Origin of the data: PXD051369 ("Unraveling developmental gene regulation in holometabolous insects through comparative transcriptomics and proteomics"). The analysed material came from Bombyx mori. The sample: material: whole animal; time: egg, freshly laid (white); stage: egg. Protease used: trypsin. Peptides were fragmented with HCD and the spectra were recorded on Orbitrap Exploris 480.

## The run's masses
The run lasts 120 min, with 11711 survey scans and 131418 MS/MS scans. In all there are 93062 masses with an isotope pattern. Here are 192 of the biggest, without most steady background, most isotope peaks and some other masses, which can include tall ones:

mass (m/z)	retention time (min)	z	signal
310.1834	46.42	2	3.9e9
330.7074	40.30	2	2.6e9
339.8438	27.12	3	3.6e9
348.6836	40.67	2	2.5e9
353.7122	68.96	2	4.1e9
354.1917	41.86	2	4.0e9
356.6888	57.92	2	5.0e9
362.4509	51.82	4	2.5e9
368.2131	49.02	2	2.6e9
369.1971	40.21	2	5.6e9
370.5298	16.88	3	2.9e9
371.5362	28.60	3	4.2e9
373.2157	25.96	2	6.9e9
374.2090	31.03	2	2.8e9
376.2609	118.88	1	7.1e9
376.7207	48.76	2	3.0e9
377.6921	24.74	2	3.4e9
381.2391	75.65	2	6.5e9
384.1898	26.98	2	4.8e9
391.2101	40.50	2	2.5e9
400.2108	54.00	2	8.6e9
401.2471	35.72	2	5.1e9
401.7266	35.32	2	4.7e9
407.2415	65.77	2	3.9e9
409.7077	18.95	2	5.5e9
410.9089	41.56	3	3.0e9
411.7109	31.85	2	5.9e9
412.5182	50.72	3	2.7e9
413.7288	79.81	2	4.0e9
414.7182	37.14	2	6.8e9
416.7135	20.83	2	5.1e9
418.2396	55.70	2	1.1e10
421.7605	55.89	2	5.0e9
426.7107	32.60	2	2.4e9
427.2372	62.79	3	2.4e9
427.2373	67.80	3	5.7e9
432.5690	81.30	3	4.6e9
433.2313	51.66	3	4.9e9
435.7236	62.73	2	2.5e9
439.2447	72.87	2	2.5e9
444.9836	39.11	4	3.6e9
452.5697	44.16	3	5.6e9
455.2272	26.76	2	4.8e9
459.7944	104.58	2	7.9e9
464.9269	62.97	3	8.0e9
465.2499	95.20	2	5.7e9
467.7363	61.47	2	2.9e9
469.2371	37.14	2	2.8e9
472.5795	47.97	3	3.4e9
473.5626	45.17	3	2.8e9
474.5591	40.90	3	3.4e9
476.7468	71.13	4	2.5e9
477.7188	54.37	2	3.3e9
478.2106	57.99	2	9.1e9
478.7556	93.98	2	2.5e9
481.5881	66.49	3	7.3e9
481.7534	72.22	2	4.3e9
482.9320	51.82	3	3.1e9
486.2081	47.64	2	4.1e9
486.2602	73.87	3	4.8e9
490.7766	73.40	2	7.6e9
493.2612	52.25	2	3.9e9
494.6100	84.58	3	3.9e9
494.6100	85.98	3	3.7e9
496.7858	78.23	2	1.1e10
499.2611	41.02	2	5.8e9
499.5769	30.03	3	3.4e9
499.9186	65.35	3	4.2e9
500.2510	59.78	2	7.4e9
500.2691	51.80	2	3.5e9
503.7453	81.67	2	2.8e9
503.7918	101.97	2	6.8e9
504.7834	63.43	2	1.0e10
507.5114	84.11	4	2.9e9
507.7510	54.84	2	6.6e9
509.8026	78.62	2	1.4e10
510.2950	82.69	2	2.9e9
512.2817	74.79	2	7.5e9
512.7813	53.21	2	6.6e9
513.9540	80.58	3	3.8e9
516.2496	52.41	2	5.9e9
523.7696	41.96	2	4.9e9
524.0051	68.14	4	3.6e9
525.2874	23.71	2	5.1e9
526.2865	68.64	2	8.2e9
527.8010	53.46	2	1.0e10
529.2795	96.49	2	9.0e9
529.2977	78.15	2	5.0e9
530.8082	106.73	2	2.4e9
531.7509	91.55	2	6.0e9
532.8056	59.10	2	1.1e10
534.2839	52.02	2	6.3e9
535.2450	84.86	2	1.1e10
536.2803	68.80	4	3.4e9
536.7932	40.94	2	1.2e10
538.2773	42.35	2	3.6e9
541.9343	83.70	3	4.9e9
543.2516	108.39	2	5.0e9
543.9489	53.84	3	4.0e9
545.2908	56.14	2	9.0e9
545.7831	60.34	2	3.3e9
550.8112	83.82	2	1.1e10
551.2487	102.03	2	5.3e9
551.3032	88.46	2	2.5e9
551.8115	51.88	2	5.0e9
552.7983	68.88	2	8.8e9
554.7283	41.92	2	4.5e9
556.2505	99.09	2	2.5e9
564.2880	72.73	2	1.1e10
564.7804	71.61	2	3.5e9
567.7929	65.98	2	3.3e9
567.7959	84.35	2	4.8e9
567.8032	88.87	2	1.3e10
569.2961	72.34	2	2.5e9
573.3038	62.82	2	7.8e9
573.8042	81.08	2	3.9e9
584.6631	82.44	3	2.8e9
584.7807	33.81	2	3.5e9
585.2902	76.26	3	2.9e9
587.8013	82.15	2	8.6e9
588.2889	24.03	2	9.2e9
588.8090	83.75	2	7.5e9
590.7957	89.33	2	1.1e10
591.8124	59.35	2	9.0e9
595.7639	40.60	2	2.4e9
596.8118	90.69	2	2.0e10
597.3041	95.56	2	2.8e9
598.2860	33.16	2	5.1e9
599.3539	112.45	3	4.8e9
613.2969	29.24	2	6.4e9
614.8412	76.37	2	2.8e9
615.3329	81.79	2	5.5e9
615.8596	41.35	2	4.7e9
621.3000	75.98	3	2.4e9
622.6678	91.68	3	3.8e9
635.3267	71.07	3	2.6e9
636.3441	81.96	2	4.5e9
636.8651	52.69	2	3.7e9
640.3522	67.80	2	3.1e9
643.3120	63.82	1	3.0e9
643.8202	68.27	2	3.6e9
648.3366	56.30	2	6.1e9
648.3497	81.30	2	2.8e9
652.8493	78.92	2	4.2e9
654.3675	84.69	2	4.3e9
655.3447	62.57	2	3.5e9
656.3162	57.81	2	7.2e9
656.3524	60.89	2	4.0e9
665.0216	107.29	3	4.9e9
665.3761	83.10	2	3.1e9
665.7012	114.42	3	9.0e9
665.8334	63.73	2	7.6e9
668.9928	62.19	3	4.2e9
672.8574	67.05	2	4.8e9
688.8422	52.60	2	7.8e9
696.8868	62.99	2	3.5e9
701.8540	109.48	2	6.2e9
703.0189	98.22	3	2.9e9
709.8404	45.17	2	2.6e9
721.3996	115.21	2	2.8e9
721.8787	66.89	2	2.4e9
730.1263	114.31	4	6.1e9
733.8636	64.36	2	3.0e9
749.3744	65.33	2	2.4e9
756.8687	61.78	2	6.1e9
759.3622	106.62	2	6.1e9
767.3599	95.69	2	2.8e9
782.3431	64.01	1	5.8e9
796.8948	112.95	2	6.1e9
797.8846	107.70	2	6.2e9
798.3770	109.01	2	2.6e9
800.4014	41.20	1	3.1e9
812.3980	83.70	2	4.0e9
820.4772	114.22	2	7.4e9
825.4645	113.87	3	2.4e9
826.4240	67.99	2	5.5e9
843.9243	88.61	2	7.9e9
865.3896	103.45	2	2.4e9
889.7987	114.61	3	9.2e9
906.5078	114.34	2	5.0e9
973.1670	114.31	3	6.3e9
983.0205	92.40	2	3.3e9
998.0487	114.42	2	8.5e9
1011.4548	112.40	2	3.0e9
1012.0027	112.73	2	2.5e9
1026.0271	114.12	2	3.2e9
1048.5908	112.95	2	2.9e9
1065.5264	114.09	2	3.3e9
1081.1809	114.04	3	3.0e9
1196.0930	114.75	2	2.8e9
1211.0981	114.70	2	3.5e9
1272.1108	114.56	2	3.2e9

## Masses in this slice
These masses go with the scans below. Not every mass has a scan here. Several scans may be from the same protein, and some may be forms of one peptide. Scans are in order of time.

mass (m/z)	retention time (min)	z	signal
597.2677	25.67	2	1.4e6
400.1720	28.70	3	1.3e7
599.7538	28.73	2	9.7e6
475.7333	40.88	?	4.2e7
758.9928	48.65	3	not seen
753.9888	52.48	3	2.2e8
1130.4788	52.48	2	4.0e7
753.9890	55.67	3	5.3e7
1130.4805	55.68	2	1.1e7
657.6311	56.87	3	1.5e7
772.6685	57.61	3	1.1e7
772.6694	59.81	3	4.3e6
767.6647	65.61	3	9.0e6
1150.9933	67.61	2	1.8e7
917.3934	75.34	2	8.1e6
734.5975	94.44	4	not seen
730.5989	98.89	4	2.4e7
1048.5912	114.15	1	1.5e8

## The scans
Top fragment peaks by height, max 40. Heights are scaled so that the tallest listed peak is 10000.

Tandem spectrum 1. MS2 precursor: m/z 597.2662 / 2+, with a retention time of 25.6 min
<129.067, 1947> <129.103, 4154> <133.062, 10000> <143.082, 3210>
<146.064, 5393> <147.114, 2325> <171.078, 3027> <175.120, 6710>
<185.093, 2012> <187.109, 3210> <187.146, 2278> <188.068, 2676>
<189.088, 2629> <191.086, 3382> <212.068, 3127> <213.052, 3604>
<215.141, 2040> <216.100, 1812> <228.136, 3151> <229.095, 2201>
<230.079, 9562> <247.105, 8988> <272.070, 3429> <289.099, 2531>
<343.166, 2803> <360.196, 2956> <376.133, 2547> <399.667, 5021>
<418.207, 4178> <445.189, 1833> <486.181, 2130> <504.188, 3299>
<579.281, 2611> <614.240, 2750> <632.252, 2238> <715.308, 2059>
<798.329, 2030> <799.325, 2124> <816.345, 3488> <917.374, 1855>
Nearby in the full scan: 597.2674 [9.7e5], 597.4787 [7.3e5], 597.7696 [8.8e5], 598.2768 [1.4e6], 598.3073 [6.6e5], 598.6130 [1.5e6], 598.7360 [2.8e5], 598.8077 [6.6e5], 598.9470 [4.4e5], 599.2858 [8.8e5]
Peak annotations: 133.062 = y1; 229.095 = y2-H2O; 230.079 = y2-NH3; 247.105 = y2; 272.070 = b2-NH3; 289.099 = b2; 343.166 = y3-NH3; 376.133 = b3; 486.181 = b4-H2O; 504.188 = b4; 614.240 = b5-H2O; 632.252 = b5; 816.345 = b7-H2O
Candidates:
1) QC[+57.0215]SQQTTLNN	99%

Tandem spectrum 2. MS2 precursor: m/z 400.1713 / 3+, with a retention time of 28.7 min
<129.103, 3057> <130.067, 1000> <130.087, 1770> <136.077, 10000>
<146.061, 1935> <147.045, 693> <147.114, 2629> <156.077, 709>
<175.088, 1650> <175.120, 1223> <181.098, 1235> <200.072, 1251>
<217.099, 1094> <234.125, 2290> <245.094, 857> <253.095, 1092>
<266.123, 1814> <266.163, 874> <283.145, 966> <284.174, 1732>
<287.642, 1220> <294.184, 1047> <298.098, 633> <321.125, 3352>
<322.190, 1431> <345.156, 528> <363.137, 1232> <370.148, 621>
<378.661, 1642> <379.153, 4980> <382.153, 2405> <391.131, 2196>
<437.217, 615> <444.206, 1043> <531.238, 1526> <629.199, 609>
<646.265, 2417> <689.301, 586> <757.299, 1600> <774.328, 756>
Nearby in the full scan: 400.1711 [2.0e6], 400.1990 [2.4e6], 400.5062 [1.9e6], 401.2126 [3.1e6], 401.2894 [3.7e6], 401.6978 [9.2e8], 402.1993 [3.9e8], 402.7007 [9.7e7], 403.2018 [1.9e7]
Peak annotations: 129.103 = y1-H2O; 130.087 = y1-NH3; 136.077 = imm(Y); 147.114 = y1; 234.125 = a2; 245.094 = b2-NH3; 266.123 = y4++; 266.163 = y2-H2O; 284.174 = y2; 298.098 = C[+57.0215]H internal; 378.661 = y6-H2O++; 379.153 = y6-NH3++; 444.206 = y3; 531.238 = y4; 646.265 = y5; 757.299 = y6-NH3; 774.328 = y6
Candidates:
1) NFYQDSC[+57.0215]HK	99%

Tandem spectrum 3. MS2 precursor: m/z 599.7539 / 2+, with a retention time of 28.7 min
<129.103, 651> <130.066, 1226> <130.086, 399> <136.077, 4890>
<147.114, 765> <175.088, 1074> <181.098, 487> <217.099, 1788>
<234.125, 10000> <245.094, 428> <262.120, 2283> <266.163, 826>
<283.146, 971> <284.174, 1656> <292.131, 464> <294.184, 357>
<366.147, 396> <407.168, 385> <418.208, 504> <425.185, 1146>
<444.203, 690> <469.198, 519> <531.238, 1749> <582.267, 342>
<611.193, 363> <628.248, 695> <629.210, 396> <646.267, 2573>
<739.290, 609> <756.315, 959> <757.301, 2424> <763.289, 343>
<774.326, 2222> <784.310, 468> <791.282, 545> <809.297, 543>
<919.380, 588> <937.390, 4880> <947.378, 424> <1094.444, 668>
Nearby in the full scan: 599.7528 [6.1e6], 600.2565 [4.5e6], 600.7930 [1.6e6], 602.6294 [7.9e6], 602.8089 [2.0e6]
The same neutral mass as scan 2, in a different charge state and at about the same time. The peaks in common include that scan's y1, y2, y3, y4, y5 and y6.
Peak annotations: 129.103 = y1-H2O; 130.086 = y1-NH3; 136.077 = imm(Y); 147.114 = y1; 234.125 = a2; 245.094 = b2-NH3; 262.120 = b2; 266.163 = y2-H2O; 284.174 = y2; 292.131 = YQ internal; 425.185 = b3; 444.203 = y3; 469.198 = y7++; 531.238 = y4; 646.267 = y5; 756.315 = y6-H2O; 757.301 = y6-NH3; 774.326 = y6; 919.380 = y7-H2O; 937.390 = y7
Candidates:
1) NFYQDSC[+57.0215]HK	99%

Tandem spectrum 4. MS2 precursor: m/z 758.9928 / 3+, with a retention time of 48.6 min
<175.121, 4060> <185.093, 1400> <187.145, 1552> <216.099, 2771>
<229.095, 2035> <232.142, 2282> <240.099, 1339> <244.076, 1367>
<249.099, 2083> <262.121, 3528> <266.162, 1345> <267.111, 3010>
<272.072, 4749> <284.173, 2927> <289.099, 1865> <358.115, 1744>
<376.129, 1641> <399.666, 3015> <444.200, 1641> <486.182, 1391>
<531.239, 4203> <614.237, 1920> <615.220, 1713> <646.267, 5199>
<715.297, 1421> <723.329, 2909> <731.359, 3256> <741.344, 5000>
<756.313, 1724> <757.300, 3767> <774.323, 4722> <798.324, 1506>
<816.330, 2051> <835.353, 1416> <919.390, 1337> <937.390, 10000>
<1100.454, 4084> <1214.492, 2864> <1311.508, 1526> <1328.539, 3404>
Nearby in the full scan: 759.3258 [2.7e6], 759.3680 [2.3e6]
Peak annotations: -
Candidates: no peptide assigned

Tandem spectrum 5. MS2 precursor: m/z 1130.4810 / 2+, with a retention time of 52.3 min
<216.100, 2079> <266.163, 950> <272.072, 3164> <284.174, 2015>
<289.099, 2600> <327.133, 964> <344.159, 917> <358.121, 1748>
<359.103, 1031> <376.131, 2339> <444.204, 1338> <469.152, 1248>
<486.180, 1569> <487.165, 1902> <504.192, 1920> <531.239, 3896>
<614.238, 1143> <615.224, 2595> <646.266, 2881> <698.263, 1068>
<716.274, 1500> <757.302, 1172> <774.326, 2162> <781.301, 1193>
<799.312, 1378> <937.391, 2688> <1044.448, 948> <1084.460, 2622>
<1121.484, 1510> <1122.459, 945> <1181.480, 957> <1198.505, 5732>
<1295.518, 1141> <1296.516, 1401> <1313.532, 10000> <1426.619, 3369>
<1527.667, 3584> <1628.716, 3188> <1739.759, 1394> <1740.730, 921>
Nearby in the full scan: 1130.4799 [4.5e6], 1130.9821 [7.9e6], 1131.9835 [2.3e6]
Relative to scan 3, the neutral mass is about 1061.45 Da heavier. The peaks in common include scan 3's y2, y3, y4, y5, y6 and y7.
Peak annotations: 216.100 = SQ internal; 266.163 = y2-H2O; 272.072 = b2-NH3; 284.174 = y2; 289.099 = b2; 344.159 = SQQ internal; 358.121 = b3-H2O; 359.103 = b3-NH3; 376.131 = b3; 444.204 = y3; 486.180 = b4-H2O; 487.165 = b4-NH3; 504.192 = b4; 531.239 = y4; 614.238 = b5-H2O; 615.224 = b5-NH3; 646.266 = y5; 716.274 = b6-NH3; 757.302 = y6-NH3; 774.326 = y6; 937.391 = y7; 1044.448 = b9-H2O; 1084.460 = y8; 1121.484 = precursor-H2O++; 1181.480 = y9-NH3; 1198.505 = y9; 1295.518 = y10-H2O; 1296.516 = y10-NH3; 1313.532 = y10; 1426.619 = y11; 1527.667 = y12; 1628.716 = y13; 1739.759 = y14-NH3
Candidates:
1) QC[+57.0215]SQQTTLN[+0.9840]NFYQDSC[+57.0215]HK	98%

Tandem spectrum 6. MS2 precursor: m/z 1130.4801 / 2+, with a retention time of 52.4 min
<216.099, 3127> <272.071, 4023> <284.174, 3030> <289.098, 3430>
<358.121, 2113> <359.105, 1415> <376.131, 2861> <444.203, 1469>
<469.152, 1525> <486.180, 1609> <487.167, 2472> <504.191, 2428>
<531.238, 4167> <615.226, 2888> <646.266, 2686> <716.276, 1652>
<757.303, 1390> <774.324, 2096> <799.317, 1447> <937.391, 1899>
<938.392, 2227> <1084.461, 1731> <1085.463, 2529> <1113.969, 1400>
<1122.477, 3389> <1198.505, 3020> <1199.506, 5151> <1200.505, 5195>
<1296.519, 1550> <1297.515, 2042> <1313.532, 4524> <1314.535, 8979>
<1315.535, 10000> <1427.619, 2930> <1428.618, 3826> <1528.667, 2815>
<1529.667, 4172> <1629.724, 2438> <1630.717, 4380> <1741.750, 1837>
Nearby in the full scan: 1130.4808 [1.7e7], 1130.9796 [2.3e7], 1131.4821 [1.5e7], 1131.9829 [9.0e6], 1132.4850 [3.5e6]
The same precursor as scan 5 and at about the same time. The peaks in common include that scan's y3, y4, y5, y6, y7, y8, y9 and y10.
Peak annotations: 216.099 = SQ internal; 272.071 = b2-NH3; 284.174 = y2; 289.098 = b2; 358.121 = b3-H2O; 359.105 = b3-NH3; 376.131 = b3; 444.203 = y3; 486.180 = b4-H2O; 487.167 = b4-NH3; 504.191 = b4; 531.238 = y4; 615.226 = b5-NH3; 646.266 = y5; 716.276 = b6-NH3; 757.303 = y6-NH3; 774.324 = y6; 937.391 = y7; 938.392 = y7 M+1; 1084.461 = y8; 1198.505 = y9; 1313.532 = y10
Candidates:
1) QC[+57.0215]SQQTTLN[+0.9840]NFYQDSC[+57.0215]HK	80%
2) QC[+57.0215]SQQTTLNN[+0.9840]FYQDSC[+57.0215]HK	15%

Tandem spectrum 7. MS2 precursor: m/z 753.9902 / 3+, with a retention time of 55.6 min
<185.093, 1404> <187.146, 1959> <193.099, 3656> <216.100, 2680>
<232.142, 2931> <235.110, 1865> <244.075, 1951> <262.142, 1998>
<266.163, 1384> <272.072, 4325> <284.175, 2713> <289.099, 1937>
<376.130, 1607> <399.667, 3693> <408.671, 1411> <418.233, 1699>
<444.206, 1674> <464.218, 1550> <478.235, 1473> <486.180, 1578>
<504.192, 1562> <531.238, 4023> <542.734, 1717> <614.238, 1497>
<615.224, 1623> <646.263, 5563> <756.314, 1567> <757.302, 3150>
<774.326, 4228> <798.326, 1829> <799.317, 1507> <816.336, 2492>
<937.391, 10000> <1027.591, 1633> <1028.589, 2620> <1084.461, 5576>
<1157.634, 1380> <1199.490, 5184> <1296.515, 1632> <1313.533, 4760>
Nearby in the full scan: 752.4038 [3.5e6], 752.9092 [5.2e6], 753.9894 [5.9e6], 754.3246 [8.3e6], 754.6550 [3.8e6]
Same neutral mass as scan 5, in a different charge state, but 3 min later. A modification may sit on another residue here, which would move the fragments between the two sites. Shared peaks include scan 5's y2, y3, y4, y5, y6, y7, y8 and y10.
Peak annotations: 216.100 = SQ internal; 266.163 = y2-H2O; 272.072 = b2-NH3; 284.175 = y2; 289.099 = b2; 376.130 = b3; 444.206 = y3; 486.180 = b4-H2O; 504.192 = b4; 531.238 = y4; 542.734 = y8++; 614.238 = b5-H2O; 615.224 = b5-NH3; 646.263 = y5; 756.314 = y6-H2O; 757.302 = y6-NH3; 774.326 = y6; 816.336 = b7-H2O; 937.391 = y7; 1084.461 = y8; 1199.490 = y9; 1296.515 = y10-NH3; 1313.533 = y10
Candidates:
1) QC[+57.0215]SQQTTLNN[+0.9840]FYQDSC[+57.0215]HK	98%

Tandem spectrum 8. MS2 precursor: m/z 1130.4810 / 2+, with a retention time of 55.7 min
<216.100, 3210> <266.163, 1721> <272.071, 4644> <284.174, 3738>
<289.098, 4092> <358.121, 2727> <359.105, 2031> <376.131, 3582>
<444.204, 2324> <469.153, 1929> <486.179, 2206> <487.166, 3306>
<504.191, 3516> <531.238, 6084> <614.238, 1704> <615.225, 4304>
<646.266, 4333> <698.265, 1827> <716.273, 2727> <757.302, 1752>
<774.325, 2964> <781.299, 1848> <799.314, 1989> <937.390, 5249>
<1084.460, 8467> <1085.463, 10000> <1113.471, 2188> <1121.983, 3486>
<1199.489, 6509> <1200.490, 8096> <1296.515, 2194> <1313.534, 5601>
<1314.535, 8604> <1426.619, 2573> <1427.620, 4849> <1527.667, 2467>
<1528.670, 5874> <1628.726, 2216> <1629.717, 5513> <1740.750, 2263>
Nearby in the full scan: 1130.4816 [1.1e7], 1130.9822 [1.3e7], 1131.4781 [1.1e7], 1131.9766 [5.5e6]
Same precursor as scan 5, but 3 min later. A modification may sit on another residue here, which would move the fragments between the two sites. The peaks in common include scan 5's y5, y6, y7, y8, y10, y11, y12 and y13.
Peak annotations: 216.100 = SQ internal; 266.163 = y2-H2O; 272.071 = b2-NH3; 284.174 = y2; 289.098 = b2; 358.121 = b3-H2O; 359.105 = b3-NH3; 376.131 = b3; 444.204 = y3; 486.179 = b4-H2O; 487.166 = b4-NH3; 504.191 = b4; 531.238 = y4; 614.238 = b5-H2O; 615.225 = b5-NH3; 646.266 = y5; 716.273 = b6-NH3; 757.302 = y6-NH3; 774.325 = y6; 937.390 = y7; 1084.460 = y8; 1085.463 = y8 M+1; 1199.489 = y9; 1200.490 = y9 M+1; 1296.515 = y10-NH3; 1313.534 = y10; 1314.535 = y10 M+1; 1426.619 = y11; 1527.667 = y12; 1628.726 = y13
Candidates:
1) QC[+57.0215]SQQTTLNN[+0.9840]FYQDSC[+57.0215]HK	98%

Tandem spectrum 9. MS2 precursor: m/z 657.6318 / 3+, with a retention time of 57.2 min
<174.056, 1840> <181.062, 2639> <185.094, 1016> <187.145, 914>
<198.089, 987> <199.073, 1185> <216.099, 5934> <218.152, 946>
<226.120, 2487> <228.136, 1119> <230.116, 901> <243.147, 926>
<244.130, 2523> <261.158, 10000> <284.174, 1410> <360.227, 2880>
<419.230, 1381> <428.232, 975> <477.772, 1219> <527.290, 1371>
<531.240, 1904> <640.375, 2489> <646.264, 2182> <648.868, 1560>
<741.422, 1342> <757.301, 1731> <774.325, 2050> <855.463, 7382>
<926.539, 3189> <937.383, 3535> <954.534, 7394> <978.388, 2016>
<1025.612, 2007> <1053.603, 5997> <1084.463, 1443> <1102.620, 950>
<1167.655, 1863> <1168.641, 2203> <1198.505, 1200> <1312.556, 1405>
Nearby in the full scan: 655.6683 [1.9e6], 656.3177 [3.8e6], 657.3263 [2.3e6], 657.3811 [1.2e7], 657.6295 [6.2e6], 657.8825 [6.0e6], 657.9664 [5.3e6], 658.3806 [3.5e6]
Compared with scan 3, the neutral mass is about 772.38 Da heavier. Recurring here: that scan's y2, y4, y5, y6 and y7.
Peak annotations: 198.089 = b2-H2O; 199.073 = b2-NH3; 216.099 = b2; 284.174 = y2; 531.240 = y4; 646.264 = y5; 757.301 = y6-NH3; 774.325 = y6; 937.383 = y7; 1084.463 = y8; 1198.505 = y9; 1312.556 = y10
Candidates:
1) SQQTTLNNFYQDSC[+57.0215]HK	99%

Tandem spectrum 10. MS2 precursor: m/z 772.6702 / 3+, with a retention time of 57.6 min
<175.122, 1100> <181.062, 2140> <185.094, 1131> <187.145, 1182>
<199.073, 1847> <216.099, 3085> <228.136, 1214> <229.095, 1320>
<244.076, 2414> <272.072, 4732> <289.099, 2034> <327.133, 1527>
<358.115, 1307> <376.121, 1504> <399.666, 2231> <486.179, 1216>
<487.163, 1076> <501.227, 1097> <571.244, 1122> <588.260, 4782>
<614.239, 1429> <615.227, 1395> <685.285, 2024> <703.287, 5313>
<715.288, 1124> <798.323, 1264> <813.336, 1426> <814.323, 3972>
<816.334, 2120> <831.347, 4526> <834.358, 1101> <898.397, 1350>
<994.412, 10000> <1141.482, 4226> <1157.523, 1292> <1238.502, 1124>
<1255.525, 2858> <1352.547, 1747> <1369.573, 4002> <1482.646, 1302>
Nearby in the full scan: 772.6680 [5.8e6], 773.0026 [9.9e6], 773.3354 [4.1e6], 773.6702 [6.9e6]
Compared with scan 7, the neutral mass is about 56.04 Da heavier. Shared peaks include that scan's b2. Moved by the same mass: that scan's y9 to 1255.525, y10 to 1369.573.
Peak annotations: 216.099 = SQ internal; 228.136 = LN internal; 229.095 = NN internal; 272.072 = b2-NH3; 289.099 = b2; 486.179 = b4-H2O; 487.163 = b4-NH3; 501.227 = y3; 571.244 = y8++; 588.260 = y4; 614.239 = b5-H2O; 615.227 = b5-NH3; 685.285 = y10++; 703.287 = y5; 715.288 = b6-H2O; 813.336 = y6-H2O; 814.323 = y6-NH3; 816.334 = b7-H2O; 831.347 = y6; 834.358 = y13-NH3++; 898.397 = y14-NH3++; 994.412 = y7; 1141.482 = y8; 1238.502 = y9-NH3; 1255.525 = y9; 1352.547 = y10-NH3; 1369.573 = y10; 1482.646 = y11
Candidates:
1) QC[+57.0215]SQQTTLNNFYQDSC[+57.0215]H[+57.0215]K	65%
2) QC[+57.0215]SQQTTLNNFYQDSC[+57.0215]HK[+57.0215]	5%
3) something unlisted	30%

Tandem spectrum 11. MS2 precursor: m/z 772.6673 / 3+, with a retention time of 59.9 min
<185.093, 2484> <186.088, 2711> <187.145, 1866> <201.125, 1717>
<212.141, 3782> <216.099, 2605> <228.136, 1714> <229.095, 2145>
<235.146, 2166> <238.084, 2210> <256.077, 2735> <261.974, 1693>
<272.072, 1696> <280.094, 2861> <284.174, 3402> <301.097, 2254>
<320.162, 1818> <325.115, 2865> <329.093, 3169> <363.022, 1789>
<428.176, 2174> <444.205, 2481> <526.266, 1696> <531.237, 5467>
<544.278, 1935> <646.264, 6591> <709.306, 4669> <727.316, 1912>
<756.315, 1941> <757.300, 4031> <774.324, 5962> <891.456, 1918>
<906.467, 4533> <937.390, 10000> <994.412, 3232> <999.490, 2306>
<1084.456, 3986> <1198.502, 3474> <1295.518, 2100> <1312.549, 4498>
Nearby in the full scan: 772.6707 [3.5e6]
Peak annotations: -
Candidates: no confident match

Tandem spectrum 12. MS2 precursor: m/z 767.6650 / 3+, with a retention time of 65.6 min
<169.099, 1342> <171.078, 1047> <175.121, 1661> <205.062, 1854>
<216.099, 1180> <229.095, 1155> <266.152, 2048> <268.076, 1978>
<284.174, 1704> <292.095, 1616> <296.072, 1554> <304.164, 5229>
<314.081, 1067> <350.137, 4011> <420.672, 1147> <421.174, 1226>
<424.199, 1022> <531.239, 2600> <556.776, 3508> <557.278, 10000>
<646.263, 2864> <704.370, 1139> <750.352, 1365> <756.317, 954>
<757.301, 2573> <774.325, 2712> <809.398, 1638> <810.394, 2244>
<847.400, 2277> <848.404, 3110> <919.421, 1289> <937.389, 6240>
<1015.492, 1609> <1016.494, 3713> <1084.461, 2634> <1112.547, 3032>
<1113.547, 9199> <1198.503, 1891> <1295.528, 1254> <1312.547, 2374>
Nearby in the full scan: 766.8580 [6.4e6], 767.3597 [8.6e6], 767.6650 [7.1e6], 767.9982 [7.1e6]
Against scan 7, the neutral mass is about 41.02 Da heavier. The peaks in common include scan 7's y2, y4, y5, y6, y7 and y8.
Peak annotations: 171.078 = b1; 284.174 = y2; 314.081 = b2-NH3; 531.239 = y4; 646.263 = y5; 756.317 = y6-H2O; 757.301 = b6-H2O; 774.325 = y6; 937.389 = y7; 1084.461 = y8; 1198.503 = y9; 1295.528 = y10-NH3; 1312.547 = y10
Candidates:
1) [+42.0106]-QC[+57.0215]SQQTTLNNFYQDSC[+57.0215]HK	85%
2) something unlisted	15%

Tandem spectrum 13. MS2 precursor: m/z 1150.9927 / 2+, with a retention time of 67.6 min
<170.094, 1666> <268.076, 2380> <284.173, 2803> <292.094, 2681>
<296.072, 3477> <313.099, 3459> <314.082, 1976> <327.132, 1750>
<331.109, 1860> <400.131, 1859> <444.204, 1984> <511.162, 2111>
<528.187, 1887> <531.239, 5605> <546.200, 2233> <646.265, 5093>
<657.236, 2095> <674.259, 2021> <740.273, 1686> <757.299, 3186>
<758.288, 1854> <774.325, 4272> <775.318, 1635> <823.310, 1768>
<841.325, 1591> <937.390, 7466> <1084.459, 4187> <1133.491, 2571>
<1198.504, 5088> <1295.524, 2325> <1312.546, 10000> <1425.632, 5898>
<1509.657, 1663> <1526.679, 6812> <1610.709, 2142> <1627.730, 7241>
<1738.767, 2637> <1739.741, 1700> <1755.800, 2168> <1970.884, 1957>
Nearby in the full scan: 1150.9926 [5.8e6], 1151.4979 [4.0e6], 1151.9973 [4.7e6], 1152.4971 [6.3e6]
Same neutral mass as scan 12, in a different charge state, but 2 min later. Shared peaks include scan 12's y2, y4, y5, y6, y7, y8, y9 and y10.
Peak annotations: 284.173 = y2; 313.099 = b2-H2O; 314.082 = b2-NH3; 331.109 = b2; 400.131 = b3-H2O; 444.204 = y3; 528.187 = b4-H2O; 531.239 = y4; 546.200 = b4; 646.265 = y5; 657.236 = b5-NH3; 674.259 = b5; 757.299 = b6-H2O; 758.288 = b6-NH3; 774.325 = y6; 937.390 = y7; 1084.459 = y8; 1198.504 = y9; 1295.524 = y10-NH3; 1312.546 = y10; 1425.632 = y11; 1509.657 = b12-H2O; 1526.679 = y12; 1610.709 = y13-NH3; 1627.730 = y13; 1738.767 = y14-NH3; 1755.800 = y14; 1970.884 = y16
Candidates:
1) [+42.0106]-QC[+57.0215]SQQTTLNNFYQDSC[+57.0215]HK	75%
2) something unlisted	25%

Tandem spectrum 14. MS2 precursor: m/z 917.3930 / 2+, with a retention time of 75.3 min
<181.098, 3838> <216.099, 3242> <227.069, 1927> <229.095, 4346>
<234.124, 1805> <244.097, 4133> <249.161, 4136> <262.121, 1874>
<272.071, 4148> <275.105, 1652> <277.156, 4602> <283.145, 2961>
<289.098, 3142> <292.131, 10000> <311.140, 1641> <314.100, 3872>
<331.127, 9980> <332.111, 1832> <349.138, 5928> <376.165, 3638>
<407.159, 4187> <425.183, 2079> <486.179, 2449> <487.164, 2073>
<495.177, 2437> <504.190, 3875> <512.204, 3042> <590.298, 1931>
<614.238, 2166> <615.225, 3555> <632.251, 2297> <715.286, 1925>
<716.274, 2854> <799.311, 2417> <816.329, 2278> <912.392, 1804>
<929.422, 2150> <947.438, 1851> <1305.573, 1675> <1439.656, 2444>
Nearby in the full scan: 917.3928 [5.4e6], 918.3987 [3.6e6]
Relative to scan 1, the neutral mass is about 640.25 Da heavier. Shared peaks include scan 1's b2, b4 and b5.
Peak annotations: 216.099 = SQ internal; 229.095 = NN internal; 234.124 = NF-CO internal; 244.097 = QD internal; 262.121 = NF internal; 272.071 = b2-NH3; 283.145 = FY-CO internal; 289.098 = b2; 292.131 = YQ internal; 311.140 = FY internal; 331.127 = y3-H2O; 332.111 = y3-NH3; 349.138 = y3; 376.165 = NNF internal; 407.159 = YQD internal; 425.183 = NFY internal; 486.179 = b4-H2O; 487.164 = b4-NH3; 495.177 = y4-NH3; 504.190 = b4; 512.204 = y4; 614.238 = b5-H2O; 615.225 = b5-NH3; 632.251 = b5; 715.286 = b6-H2O; 716.274 = b6-NH3; 816.329 = b7-H2O; 929.422 = b8-H2O; 947.438 = b8; 1305.573 = b11-NH3
Candidates:
1) QC[+57.0215]SQQTTLNNFYQDS	90%

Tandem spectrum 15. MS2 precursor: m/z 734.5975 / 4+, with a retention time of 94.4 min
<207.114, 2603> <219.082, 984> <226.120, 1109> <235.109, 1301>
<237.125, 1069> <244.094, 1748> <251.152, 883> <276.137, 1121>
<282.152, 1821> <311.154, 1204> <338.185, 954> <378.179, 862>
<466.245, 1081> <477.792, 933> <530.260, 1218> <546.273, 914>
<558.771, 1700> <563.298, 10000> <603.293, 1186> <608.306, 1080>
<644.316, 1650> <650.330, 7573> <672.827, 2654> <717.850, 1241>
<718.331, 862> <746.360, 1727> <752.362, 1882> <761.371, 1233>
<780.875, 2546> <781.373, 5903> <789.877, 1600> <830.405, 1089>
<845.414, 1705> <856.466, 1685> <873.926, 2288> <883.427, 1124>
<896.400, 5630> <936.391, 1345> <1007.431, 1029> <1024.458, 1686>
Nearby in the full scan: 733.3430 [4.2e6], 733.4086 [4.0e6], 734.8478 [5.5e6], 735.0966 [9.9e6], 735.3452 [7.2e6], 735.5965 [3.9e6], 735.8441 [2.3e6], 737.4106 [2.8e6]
Peak annotations: 207.114 = FS-CO internal; 219.082 = M[+15.9949]A internal; 226.120 = PQ internal; 235.109 = FS internal; 244.094 = QD internal; 276.137 = FQ internal; 282.152 = y4++; 338.185 = y2; 466.245 = y3; 546.273 = y4-NH3; 558.771 = b10++; 563.298 = y4; 608.306 = b11++; 650.330 = y5; 672.827 = b12++; 746.360 = b13++; 780.875 = b14-H2O++; 781.373 = y6; 789.877 = b14++; 830.405 = b15-H2O++; 873.926 = b16-H2O++; 896.400 = y7; 1007.431 = y8-NH3; 1024.458 = y8
Candidates:
1) AIVM[+15.9949]AH[+57.0215]APDHVEFSVSFQDMSPQYR	30%
2) AIVM[+15.9949]AHAPDH[+57.0215]VEFSVSFQDMSPQYR	25%
3) [+57.0215]-AIVM[+15.9949]AHAPDHVEFSVSFQDMSPQYR	10%
4) AIVM[+15.9949]AHAPD[+57.0215]HVEFSVSFQDMSPQYR	5%
5) something unlisted	30%

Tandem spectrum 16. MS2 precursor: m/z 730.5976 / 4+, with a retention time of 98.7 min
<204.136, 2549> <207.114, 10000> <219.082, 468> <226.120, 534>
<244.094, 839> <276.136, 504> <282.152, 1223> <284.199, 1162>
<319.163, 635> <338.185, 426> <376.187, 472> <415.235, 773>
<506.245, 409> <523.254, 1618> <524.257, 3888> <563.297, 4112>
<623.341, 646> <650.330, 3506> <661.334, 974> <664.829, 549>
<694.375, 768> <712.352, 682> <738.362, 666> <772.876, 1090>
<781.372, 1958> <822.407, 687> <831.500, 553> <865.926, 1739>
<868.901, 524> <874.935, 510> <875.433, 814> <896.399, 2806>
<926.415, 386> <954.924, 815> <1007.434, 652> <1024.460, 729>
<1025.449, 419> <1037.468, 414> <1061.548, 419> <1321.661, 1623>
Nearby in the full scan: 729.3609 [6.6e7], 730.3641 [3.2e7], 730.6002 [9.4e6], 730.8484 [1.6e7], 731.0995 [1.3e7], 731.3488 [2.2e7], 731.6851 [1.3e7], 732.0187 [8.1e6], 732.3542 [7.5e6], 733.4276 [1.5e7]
Peak annotations: 219.082 = MS internal; 226.120 = PQ internal; 244.094 = QD internal; 276.136 = FQ internal; 282.152 = y4++; 284.199 = b3; 338.185 = y2; 376.187 = VEF internal; 563.297 = y4; 623.341 = b6; 650.330 = y5; 664.829 = b12++; 694.375 = b7; 738.362 = b13++; 772.876 = b14-H2O++; 781.372 = y6; 822.407 = b15-H2O++; 865.926 = b16-H2O++; 874.935 = b16++; 875.433 = b16++ M+1; 896.399 = y7; 1007.434 = y8-NH3; 1024.460 = y8
Candidates:
1) AIVMAHAPDH[+57.0215]VEFSVSFQDMSPQYR	55%
2) AIVMAHAPD[+57.0215]HVEFSVSFQDMSPQYR	10%
3) AIVMAHAPDHVE[+57.0215]FSVSFQDMSPQYR	5%
4) something unlisted	30%

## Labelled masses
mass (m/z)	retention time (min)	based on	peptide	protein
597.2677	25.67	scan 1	QC[+57.0215]SQQTTLNN	VG
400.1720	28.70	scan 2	NFYQDSC[+57.0215]HK	VG
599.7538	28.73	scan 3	NFYQDSC[+57.0215]HK	VG
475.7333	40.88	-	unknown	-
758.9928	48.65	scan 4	unknown	-
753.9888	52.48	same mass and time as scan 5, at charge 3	QC[+57.0215]SQQTTLN[+0.9840]NFYQDSC[+57.0215]HK	VG
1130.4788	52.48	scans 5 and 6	QC[+57.0215]SQQTTLN[+0.9840]NFYQDSC[+57.0215]HK	VG
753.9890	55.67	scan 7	QC[+57.0215]SQQTTLNN[+0.9840]FYQDSC[+57.0215]HK	VG
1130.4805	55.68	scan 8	QC[+57.0215]SQQTTLNN[+0.9840]FYQDSC[+57.0215]HK	VG
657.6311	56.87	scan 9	SQQTTLNNFYQDSC[+57.0215]HK	VG
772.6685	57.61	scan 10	QC[+57.0215]SQQTTLNNFYQDSC[+57.0215]H[+57.0215]K (uncertain)	VG, if the peptide is right
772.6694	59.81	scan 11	unknown	-
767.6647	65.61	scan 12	[+42.0106]-QC[+57.0215]SQQTTLNNFYQDSC[+57.0215]HK	VG
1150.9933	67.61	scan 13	[+42.0106]-QC[+57.0215]SQQTTLNNFYQDSC[+57.0215]HK (uncertain)	VG, if the peptide is right
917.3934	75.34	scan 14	QC[+57.0215]SQQTTLNNFYQDS	VG
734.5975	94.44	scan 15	AIVM[+15.9949]AH[+57.0215]APDHVEFSVSFQDMSPQYR (only a guess)	VG, if the peptide is right
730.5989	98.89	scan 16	AIVMAHAPDH[+57.0215]VEFSVSFQDMSPQYR (uncertain)	VG, if the peptide is right
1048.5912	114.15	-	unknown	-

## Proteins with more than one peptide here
- Scans 1, 2, 3, 5, 6, 7, 8, 9, 12 and 14: 5 peptides of Vitellogenin (VG, Q27309). These scans cover residues 1314-1331 of its 1782 residues. Scans 10, 13, 15 and 16 may belong here too.